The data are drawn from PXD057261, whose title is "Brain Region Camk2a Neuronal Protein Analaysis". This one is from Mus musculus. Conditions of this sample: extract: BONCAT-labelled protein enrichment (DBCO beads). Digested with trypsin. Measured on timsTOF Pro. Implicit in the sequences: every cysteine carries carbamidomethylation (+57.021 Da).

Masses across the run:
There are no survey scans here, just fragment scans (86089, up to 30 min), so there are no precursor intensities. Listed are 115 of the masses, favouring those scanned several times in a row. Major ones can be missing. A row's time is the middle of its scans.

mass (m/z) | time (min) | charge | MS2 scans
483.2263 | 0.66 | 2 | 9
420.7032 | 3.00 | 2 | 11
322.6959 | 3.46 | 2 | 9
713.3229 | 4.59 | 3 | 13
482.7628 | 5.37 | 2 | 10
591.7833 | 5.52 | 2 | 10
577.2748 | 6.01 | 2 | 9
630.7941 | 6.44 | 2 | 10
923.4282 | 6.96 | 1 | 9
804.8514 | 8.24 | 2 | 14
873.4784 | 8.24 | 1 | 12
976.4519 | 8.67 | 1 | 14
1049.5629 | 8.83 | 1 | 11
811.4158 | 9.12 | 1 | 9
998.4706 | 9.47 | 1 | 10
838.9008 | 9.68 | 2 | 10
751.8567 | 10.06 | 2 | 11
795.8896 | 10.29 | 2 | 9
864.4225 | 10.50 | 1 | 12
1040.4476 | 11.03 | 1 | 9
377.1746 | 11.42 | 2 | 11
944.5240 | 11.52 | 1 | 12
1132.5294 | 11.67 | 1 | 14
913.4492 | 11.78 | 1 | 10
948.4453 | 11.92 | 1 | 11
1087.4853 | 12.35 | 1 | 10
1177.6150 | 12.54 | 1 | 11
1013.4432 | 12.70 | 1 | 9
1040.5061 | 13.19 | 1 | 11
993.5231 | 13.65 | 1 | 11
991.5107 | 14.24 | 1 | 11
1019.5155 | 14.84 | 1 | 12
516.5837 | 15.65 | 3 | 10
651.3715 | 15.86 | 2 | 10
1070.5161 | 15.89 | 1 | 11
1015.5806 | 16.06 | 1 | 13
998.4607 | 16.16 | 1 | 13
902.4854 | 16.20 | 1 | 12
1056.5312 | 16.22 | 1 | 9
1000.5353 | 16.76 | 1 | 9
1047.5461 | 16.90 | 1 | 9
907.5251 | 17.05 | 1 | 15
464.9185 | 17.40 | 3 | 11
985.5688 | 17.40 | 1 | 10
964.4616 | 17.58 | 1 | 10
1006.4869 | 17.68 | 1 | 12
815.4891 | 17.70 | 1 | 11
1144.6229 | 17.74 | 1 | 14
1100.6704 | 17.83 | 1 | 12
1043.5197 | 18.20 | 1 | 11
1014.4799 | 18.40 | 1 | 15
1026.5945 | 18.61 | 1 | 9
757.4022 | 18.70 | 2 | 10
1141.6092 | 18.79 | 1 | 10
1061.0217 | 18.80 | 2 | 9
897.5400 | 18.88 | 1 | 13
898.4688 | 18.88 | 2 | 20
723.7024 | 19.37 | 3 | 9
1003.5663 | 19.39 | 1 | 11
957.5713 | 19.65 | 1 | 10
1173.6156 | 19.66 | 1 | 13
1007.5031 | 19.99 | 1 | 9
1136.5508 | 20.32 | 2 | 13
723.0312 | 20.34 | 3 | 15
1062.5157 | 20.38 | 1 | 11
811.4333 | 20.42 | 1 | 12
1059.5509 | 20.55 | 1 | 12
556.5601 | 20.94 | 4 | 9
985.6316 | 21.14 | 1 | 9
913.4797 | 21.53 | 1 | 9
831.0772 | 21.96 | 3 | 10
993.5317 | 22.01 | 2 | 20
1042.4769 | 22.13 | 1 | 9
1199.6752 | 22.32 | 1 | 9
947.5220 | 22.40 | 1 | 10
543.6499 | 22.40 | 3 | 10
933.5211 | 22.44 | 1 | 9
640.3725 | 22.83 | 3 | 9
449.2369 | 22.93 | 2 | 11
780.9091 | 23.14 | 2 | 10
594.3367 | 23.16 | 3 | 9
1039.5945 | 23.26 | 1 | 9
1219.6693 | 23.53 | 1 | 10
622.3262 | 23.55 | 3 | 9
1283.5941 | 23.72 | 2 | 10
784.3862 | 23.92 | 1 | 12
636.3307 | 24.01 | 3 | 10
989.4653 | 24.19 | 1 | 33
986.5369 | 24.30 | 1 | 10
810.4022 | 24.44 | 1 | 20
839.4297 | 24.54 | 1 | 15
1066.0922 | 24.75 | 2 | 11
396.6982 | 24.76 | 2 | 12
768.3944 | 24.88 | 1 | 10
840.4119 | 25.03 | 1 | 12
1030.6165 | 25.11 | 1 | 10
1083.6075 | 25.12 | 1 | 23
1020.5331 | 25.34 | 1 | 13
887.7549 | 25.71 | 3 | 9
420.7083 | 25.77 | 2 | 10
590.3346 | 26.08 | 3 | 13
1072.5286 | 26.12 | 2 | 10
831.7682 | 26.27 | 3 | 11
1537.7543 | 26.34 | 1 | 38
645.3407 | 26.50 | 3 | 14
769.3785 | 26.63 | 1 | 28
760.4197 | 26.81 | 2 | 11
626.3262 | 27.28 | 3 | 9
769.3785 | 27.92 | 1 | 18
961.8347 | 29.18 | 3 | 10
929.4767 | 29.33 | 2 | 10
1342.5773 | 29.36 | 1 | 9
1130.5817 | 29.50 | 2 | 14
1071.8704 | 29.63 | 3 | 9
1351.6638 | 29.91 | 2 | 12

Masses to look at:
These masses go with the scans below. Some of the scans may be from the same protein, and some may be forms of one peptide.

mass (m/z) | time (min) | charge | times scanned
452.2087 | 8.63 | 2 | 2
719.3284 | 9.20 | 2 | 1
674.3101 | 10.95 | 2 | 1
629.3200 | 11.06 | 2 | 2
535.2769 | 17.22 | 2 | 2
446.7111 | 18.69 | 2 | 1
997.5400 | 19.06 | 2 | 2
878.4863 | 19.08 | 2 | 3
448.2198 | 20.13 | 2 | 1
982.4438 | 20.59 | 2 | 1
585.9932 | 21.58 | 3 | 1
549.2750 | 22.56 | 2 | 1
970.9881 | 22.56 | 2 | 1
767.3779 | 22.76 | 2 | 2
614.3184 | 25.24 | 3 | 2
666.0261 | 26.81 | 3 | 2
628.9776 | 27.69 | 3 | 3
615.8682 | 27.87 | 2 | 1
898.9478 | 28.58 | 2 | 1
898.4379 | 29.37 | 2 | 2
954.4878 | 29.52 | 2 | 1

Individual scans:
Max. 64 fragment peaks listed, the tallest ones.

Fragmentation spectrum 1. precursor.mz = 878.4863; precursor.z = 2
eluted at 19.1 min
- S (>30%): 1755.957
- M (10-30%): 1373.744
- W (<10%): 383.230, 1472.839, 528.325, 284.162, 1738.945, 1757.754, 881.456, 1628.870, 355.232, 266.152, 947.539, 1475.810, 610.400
Hits:
1) PSVVPGCIAFSLPQRK (90%)
Labelled peaks:
266.152	b3-H2O
284.162	b3
355.232	a4
383.230	b4
528.325	y4
881.456	b9
1373.744	y12
1755.957	precursor

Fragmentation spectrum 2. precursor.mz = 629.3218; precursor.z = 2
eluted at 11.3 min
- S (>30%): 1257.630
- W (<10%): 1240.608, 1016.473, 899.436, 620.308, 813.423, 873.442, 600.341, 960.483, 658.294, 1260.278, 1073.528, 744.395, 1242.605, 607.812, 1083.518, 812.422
Hits:
1) RGEWEIQPSR (90%)
Labelled peaks:
600.341	y5
620.308	precursor-H2O++
658.294	b5
899.436	b7
1083.518	b9
1257.630	precursor

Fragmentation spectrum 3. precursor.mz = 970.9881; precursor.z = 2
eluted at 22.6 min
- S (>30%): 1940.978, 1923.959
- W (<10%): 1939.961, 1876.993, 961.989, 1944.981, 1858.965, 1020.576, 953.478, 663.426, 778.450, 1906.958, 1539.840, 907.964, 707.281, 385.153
Hits:
1) QCIGTM(ox)TIEIDFLQKK (90%)
Labelled peaks:
385.153	b3-NH3
663.426	y5
707.281	b6
778.450	y6
961.989	precursor-H2O++
1020.576	y8
1940.978	precursor

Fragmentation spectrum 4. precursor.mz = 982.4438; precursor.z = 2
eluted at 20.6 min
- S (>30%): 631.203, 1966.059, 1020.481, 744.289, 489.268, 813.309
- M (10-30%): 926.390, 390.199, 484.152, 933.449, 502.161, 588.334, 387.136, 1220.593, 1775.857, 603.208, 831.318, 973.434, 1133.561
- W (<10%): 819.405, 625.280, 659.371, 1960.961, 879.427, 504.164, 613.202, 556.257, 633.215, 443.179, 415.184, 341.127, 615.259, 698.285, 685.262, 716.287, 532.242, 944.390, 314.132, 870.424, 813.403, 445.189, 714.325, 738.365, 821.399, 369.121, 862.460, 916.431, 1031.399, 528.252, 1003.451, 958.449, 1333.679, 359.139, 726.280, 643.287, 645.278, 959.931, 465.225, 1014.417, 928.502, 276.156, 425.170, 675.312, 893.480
Hits:
1) (fo)-CPTDELSLSNCAVVNEK (90%)
Labelled peaks:
276.156	y2
359.139	a3
369.121	b3-H2O
387.136	b3
390.199	y3
443.179	internal-PTDE
445.189	internal-NCAV
484.152	b4-H2O
489.268	y4
502.161	b4
588.334	y5
603.208	a5
631.203	b5
659.371	y6
726.280	b6-H2O
744.289	b6
813.309	b7-H2O
819.405	y7
831.318	b7
879.427	y16-H2O++
926.390	b8-H2O
933.449	y8
973.434	precursor-H2O++
1003.451	y9-NH3
1020.481	y9
1133.561	y10
1220.593	y11
1333.679	y12
1775.857	y16

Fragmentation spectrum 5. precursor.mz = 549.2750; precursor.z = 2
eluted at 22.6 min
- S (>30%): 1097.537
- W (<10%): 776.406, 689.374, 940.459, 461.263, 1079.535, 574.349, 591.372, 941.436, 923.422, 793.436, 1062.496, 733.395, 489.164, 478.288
Hits:
1) (fo)-EFSDIFRR (85%)
Labelled peaks:
461.263	y3-NH3
478.288	y3
489.164	b4-H2O
574.349	y4-NH3
591.372	y4
689.374	y5-NH3
776.406	y6-NH3
793.436	y6
923.422	b7
1097.537	precursor

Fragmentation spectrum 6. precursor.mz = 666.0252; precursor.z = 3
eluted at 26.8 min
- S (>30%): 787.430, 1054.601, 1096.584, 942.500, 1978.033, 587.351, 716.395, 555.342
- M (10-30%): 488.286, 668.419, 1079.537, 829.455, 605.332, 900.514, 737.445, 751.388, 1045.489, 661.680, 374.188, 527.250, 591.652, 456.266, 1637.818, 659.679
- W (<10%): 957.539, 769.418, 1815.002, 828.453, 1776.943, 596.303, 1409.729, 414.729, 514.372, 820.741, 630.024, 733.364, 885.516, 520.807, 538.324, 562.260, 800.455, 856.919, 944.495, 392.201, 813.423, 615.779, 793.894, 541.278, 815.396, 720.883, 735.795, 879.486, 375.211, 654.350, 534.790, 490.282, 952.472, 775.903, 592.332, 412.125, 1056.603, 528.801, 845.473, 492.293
Hits:
1) RWLVLCNPGLAEVIAER (90%)
Labelled peaks:
414.729	b6++
456.266	b3
488.286	y4
538.324	b4-NH3
555.342	b4
587.351	y5
605.332	b10++
668.419	b5
716.395	y6
769.418	y7-H2O
787.430	y7
800.455	a6
828.453	b6
900.514	y8
942.500	b7
957.539	y9
1054.601	y10
1079.537	b9-NH3
1096.584	b9
1409.729	b12

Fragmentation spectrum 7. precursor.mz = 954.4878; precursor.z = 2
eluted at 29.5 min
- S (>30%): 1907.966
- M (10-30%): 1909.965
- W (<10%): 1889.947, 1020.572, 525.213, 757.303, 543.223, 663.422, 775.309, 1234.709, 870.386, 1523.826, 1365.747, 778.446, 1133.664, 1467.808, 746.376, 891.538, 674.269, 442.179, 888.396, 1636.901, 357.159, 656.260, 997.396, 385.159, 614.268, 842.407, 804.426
Against scan 3, this peptide measures about 33.00 Da lighter. The peaks in common include scan 3's y5, y6 and y8. Shifted by that mass: scan 3's b6 to 674.269.
Hits:
1) (pyro)-QCIGTMTIEIDFLQKK (99%)
Labelled peaks:
357.159	a3
385.159	b3
442.179	b4
525.213	b5-H2O
543.223	b5
656.260	b6-H2O
663.422	y5
674.269	b6
757.303	b7-H2O
775.309	b7
778.446	y6
870.386	b8-H2O
888.396	b8
891.538	y7
1020.572	y8
1133.664	y9
1234.709	y10
1365.747	y11
1523.826	y13
1636.901	y14
1907.966	precursor

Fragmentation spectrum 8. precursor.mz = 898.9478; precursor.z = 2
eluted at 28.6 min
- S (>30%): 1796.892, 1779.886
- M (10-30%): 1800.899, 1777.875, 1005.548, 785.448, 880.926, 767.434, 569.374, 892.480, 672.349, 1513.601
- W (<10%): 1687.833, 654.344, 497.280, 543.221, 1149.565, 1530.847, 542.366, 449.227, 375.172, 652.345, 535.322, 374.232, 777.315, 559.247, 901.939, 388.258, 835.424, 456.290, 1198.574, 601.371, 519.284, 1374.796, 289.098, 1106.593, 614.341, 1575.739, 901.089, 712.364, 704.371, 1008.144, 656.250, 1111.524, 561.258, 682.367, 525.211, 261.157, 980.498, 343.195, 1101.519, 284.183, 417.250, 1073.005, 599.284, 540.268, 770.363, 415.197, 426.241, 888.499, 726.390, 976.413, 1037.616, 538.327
Hits:
1) QCIGTMTIEIDFLQK (90%)
Labelled peaks:
289.098	b2
388.258	y3
535.322	y4
543.221	b5-NH3
892.480	y7
1005.548	y8
1106.593	y9
1796.892	precursor

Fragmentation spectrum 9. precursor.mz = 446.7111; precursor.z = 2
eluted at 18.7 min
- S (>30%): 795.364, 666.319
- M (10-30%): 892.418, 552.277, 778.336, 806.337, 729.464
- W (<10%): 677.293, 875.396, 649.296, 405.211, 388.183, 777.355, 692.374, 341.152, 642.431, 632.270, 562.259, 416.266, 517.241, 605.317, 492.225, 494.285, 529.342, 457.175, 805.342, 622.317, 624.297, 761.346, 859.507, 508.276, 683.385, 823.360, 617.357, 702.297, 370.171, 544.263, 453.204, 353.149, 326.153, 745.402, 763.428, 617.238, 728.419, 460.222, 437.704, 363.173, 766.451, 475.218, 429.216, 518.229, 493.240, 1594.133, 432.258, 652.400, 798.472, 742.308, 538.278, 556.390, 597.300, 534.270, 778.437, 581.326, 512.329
Hits:
1) PENFTER (98%)
Labelled peaks:
341.152	b3
388.183	y3-NH3
405.211	y3
437.704	precursor-H2O++
534.270	y4-H2O
552.277	y4
649.296	y5-NH3
666.319	y5
777.355	y6-H2O
778.336	y6-NH3
795.364	y6
892.418	precursor

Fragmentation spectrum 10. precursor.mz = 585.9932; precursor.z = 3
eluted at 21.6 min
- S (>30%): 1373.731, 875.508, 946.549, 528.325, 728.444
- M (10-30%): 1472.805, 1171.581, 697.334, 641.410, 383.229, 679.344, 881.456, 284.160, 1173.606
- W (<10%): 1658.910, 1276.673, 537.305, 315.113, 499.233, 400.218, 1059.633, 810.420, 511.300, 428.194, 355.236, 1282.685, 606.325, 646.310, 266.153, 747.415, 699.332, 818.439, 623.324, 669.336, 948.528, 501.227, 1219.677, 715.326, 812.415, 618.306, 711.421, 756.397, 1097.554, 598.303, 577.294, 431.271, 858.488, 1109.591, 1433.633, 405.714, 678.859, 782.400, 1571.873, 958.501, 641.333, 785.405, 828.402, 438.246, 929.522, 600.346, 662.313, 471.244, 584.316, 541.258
Same neutral mass as scan 1, in a different charge state, but 3 min later. Shared peaks include that scan's b3, b4, b9, y4 and y12.
Hits:
1) PSVVPGCIAFSLPQRK (99%)
Labelled peaks:
266.153	b3-H2O
284.160	b3
315.113	internal-PGC
355.236	a4
383.229	b4
428.194	internal-PGCI
431.271	y3
499.233	internal-PGCIA
511.300	y4-NH3
528.325	y4
537.305	b6
641.410	y5
669.336	a7
678.859	y12-NH3++
697.334	b7
711.421	y6-NH3
728.444	y6
810.420	b8
858.488	y7-NH3
875.508	y7
881.456	b9
929.522	y8-NH3
946.549	y8
1059.633	y9
1097.554	b11-H2O
1219.677	y10
1276.673	y11
1373.731	y12
1472.805	y13
1571.873	y14
1658.910	y15

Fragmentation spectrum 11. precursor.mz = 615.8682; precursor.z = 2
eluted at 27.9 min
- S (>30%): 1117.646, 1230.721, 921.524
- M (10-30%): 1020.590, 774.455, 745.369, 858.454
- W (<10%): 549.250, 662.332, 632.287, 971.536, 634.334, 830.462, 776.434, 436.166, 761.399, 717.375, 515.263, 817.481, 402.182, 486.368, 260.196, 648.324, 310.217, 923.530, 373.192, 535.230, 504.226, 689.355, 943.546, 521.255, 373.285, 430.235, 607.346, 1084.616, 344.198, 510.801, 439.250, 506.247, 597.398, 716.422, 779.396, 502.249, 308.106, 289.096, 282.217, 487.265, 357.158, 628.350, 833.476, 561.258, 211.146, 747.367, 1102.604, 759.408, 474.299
Hits:
1) LPVFCQLILK (99%)
Labelled peaks:
211.146	b2
260.196	y2
282.217	a3
289.096	internal-CQ
308.106	internal-FC
310.217	b3
344.198	internal-PVF
373.285	y3
402.182	internal-CQL
436.166	internal-FCQ
486.368	y4
504.226	internal-PVFC
510.801	y8++
515.263	internal-CQLI
535.230	internal-VFCQ
549.250	internal-FCQL
597.398	y5-NH3
607.346	precursor-NH3++
632.287	internal-PVFCQ
717.375	a6
745.369	b6
774.455	y6
830.462	a7
858.454	b7
921.524	y7
943.546	a8
971.536	b8
1020.590	y8
1084.616	b9
1117.646	y9

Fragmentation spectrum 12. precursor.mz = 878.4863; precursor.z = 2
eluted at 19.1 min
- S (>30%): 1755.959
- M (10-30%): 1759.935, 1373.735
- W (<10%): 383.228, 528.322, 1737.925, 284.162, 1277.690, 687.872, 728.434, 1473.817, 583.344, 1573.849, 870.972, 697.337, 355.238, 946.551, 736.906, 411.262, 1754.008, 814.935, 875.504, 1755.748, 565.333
Same precursor as scan 1 and at about the same time. Shared peaks include that scan's b3, b4, y4 and y12.
Hits:
1) PSVVPGCIAFSLPQRK (90%)
Labelled peaks:
284.162	b3
383.228	b4
528.322	y4
697.337	b7
728.434	y6
736.906	y13++
875.504	y7
946.551	y8
1373.735	y12
1755.959	precursor

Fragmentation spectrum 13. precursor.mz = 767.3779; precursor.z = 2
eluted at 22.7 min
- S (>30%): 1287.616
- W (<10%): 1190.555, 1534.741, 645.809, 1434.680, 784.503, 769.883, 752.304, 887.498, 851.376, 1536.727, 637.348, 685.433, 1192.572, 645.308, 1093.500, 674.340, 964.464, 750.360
Hits:
1) VFPPEIVEQMGCK (99%)
Labelled peaks:
752.304	y6
851.376	y7
964.464	y8
1093.500	y9
1190.555	y10
1287.616	y11
1434.680	y12

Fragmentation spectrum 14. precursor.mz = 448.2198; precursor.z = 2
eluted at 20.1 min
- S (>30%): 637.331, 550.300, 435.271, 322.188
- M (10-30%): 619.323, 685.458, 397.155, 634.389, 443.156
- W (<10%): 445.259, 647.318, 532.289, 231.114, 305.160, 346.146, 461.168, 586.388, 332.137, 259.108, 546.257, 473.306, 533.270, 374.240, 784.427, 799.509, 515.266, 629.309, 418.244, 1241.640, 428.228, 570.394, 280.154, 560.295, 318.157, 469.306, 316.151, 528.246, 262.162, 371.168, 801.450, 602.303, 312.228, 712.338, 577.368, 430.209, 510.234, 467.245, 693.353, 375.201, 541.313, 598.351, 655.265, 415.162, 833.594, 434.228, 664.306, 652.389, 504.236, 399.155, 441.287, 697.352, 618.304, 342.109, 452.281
Hits:
1) (pyro)-EFSDIFR (75%)
Labelled peaks:
231.114	a2
259.108	b2
305.160	y2-NH3
316.151	internal-SDI
322.188	y2
418.244	y3-NH3
435.271	y3
443.156	b4-H2O
461.168	b4
532.289	y4-H2O
533.270	y4-NH3
550.300	y4
619.323	y5-H2O
637.331	y5

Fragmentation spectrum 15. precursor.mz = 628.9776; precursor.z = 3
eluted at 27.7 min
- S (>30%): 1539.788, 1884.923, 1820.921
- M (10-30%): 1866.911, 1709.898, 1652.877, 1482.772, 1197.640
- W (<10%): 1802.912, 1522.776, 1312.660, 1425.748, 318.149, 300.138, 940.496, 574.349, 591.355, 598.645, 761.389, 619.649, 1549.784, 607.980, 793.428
Hits:
1) (fo)-M(ox)GIGGLDKEFSDIFRR (80%)
Labelled peaks:
318.149	a3
574.349	y4-NH3
761.389	y13-H2O++
793.428	y6
940.496	y7
1197.640	y9
1312.660	y10
1425.748	y11
1482.772	y12
1522.776	y13-NH3
1539.788	y13
1652.877	y14
1709.898	y15
1884.923	precursor

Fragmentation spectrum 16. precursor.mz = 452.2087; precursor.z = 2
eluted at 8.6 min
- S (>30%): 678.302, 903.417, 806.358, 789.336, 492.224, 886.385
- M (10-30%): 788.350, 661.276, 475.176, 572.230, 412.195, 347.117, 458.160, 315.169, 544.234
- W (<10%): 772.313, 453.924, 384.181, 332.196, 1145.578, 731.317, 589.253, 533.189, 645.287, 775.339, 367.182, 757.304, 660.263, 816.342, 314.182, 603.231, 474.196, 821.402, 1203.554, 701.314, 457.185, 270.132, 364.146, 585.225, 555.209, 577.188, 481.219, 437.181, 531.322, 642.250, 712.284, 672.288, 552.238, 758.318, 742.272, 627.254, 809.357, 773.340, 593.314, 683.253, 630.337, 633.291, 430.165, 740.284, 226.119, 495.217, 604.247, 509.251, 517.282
Hits:
1) PQWCQGK (99%)
Labelled peaks:
226.119	b2
314.182	y3-H2O
315.169	y3-NH3
332.196	y3
347.117	internal-WC
412.195	b3
475.176	internal-QWC
492.224	y4
544.234	a4
555.209	b4-NH3
572.230	b4
603.231	internal-QWCQ
661.276	y5-NH3
678.302	y5
683.253	b5-NH3
740.284	b6-NH3
757.304	b6
789.336	y6-NH3
806.358	y6
903.417	precursor

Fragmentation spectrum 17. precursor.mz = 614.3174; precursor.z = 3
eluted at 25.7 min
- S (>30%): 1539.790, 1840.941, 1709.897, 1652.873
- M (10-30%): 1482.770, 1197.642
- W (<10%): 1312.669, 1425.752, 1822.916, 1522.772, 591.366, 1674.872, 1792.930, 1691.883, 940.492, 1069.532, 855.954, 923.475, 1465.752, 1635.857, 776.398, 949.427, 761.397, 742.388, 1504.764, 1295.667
Hits:
1) MGIGGLDKEFSDIFRR (99%)
Labelled peaks:
591.366	y4
761.397	y13-H2O++
776.398	y6-NH3
923.475	y7-NH3
940.492	y7
1069.532	y8
1197.642	y9
1312.669	y10
1425.752	y11
1465.752	y12-NH3
1482.770	y12
1522.772	y13-NH3
1539.790	y13
1635.857	y14-NH3
1652.873	y14
1691.883	y15-H2O
1709.897	y15
1840.941	precursor

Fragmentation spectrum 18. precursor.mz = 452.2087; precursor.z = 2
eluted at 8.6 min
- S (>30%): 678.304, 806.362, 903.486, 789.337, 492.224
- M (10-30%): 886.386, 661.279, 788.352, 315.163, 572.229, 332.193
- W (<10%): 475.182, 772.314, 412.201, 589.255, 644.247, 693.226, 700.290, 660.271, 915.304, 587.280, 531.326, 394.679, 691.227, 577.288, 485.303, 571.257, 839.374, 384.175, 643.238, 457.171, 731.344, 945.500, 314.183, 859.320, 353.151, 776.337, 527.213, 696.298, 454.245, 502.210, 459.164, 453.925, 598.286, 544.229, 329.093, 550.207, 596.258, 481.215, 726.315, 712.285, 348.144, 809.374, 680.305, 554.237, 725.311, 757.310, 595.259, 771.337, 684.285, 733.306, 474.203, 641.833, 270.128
The same precursor as scan 16 and at about the same time. Recurring here: that scan's b3, b4, b6, y3, y4, y5 and y6.
Hits:
1) PQWCQGK (99%)
Labelled peaks:
314.183	y3-H2O
315.163	y3-NH3
332.193	y3
412.201	b3
492.224	y4
572.229	b4
661.279	y5-NH3
678.304	y5
700.290	b5
757.310	b6
789.337	y6-NH3
806.362	y6

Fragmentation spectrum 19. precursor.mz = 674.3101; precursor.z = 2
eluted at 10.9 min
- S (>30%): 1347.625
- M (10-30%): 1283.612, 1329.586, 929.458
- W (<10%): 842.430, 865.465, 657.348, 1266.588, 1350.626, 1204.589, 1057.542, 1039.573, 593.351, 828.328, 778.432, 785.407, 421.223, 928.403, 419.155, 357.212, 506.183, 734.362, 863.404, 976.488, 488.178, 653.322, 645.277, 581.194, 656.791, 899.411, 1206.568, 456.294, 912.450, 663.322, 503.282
Hits:
1) (fo)-DFQSGQHVM(ox)VR (80%)
Labelled peaks:
419.155	b3
421.223	y3
456.294	y4-CH4SO
488.178	b4-H2O
506.183	b4
593.351	y5-CH4SO
657.348	y5
778.432	y7-CH4SO
785.407	y6
828.328	b7
842.430	y7
865.465	y8-CH4SO
929.458	y8
1204.589	y10

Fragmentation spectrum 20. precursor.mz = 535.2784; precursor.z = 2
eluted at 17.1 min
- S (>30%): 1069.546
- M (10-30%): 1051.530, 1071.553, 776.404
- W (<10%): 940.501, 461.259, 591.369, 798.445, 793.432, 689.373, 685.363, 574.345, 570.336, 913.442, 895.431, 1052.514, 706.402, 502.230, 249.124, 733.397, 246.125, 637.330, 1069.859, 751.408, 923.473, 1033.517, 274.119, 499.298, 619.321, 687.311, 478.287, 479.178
Against scan 5, the neutral mass is about 27.99 Da lighter. Recurring here: scan 5's y3, y4 and y6. Shifted by that mass: scan 5's b7 to 895.431.
Hits:
1) EFSDIFRR (99%)
Labelled peaks:
249.124	a2
461.259	y3-NH3
478.287	y3
479.178	b4
574.345	y4-NH3
591.369	y4
689.373	y5-NH3
706.402	y5
776.404	y6-NH3
793.432	y6
895.431	b7
923.473	y7-NH3
940.501	y7
1069.546	precursor

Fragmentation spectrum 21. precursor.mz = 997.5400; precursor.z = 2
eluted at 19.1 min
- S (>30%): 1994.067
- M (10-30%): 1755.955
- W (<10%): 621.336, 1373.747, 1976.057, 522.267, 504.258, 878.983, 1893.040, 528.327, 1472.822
Compared with scan 1, this peptide measures about 238.11 Da heavier. Shared peaks include that scan's y4 and y12. Shifted by that mass: scan 1's b3 to 522.267 (b5 here), b4 to 621.336 (b6 here).
Hits:
1) THPSVVPGCIAFSLPQRK (90%)
Labelled peaks:
504.258	b5-H2O
522.267	b5
528.327	y4
621.336	b6
1373.747	y12
1472.822	y13
1755.955	y16
1893.040	y17
1994.067	precursor

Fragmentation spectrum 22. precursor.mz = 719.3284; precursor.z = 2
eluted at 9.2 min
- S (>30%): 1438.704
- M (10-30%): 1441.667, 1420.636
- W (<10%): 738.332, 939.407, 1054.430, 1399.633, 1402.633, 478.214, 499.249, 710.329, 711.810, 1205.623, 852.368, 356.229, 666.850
Hits:
1) (fo)-KNIDSNPYDTDK (30%)
Labelled peaks:
356.229	a3
478.214	y4
499.249	b4
710.329	precursor-H2O++
738.332	y6
852.368	y7
939.407	y8
1054.430	y9

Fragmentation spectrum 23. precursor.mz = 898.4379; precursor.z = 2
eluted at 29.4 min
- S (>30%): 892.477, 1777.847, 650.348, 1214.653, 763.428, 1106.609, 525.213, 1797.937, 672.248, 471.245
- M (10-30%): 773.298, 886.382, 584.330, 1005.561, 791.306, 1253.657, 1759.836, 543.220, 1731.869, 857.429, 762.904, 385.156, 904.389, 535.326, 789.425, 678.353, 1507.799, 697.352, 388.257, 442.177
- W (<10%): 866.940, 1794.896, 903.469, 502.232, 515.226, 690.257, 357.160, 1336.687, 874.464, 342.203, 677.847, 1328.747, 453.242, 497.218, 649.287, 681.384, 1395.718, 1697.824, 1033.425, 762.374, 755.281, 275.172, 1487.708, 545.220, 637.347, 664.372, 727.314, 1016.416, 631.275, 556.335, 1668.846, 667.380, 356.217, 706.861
Compared with scan 8, this peptide measures about 1.02 Da lighter. Shared peaks include scan 8's y3, y4, y7, y8 and y9.
Hits:
1) (pyro)-QCIGTM(ox)TIEIDFLQK (99%)
Labelled peaks:
275.172	y2
356.217	internal-IEI
357.160	a3
385.156	b3
388.257	y3
442.177	b4
471.245	internal-IEID
515.226	a5
525.213	b5-H2O
535.326	y4
543.220	b5
650.348	y5
672.248	b6-H2O
677.847	y11++
678.353	y11++ isotope
690.257	b6
697.352	y12-H2O++
762.904	y13++
763.428	y6
773.298	b7-H2O
791.306	b7
874.464	y7-H2O
886.382	b8-H2O
892.477	y7
904.389	b8
1005.561	y8
1016.416	b9-NH3
1033.425	b9
1106.609	y9
1253.657	y10
1336.687	y11-H2O
1507.799	y13-NH3

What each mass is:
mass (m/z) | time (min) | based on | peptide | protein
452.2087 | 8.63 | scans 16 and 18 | PQWCQGK | Bin1
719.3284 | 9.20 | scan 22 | (fo)-KNIDSNPYDTDK (only a guess) | Nsf, if the peptide is right
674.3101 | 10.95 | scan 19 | (fo)-DFQSGQHVM(ox)VR (uncertain) | Nsf, if the peptide is right
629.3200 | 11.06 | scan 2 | RGEWEIQPSR | Csnk1g1
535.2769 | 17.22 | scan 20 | EFSDIFRR | Nsf
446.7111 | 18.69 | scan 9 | PENFTER | Bin1
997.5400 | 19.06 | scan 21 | THPSVVPGCIAFSLPQRK | Nsf
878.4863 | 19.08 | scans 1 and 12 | PSVVPGCIAFSLPQRK | Nsf
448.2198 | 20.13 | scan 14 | (pyro)-EFSDIFR (uncertain) | Nsf, if the peptide is right
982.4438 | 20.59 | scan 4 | (fo)-CPTDELSLSNCAVVNEK | Nsf
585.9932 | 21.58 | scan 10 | PSVVPGCIAFSLPQRK | Nsf
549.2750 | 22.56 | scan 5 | (fo)-EFSDIFRR | Nsf
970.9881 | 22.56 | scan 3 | QCIGTM(ox)TIEIDFLQKK | Nsf
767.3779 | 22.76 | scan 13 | VFPPEIVEQMGCK | Nsf
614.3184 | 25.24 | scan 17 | MGIGGLDKEFSDIFRR | Nsf
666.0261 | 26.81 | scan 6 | RWLVLCNPGLAEVIAER | Pygm
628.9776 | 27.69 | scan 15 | (fo)-M(ox)GIGGLDKEFSDIFRR (uncertain) | Nsf, if the peptide is right
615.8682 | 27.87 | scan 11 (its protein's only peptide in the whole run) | LPVFCQLILK | Inf2 (rests on one peptide)
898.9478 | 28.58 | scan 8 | QCIGTMTIEIDFLQK | Nsf
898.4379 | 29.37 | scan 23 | (pyro)-QCIGTM(ox)TIEIDFLQK | Nsf
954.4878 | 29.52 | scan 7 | (pyro)-QCIGTMTIEIDFLQKK | Nsf

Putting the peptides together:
- Scans 1, 3, 4, 5, 7, 8, 10, 12, 13, 17, 20, 21 and 23: 8 peptides of Vesicle-fusing ATPase (Nsf, P46460). These scans cover residues 11-27, 51-68, 90-105, 218-233 and 239-251 of its 744 residues. Scans 14, 15, 19 and 22 may belong here too.
- Scans 9, 16 and 18: 2 peptides of Myc box-dependent-interacting protein 1 (Bin1, O08539). These scans cover residues 183-189 and 580-586 of its 588 residues.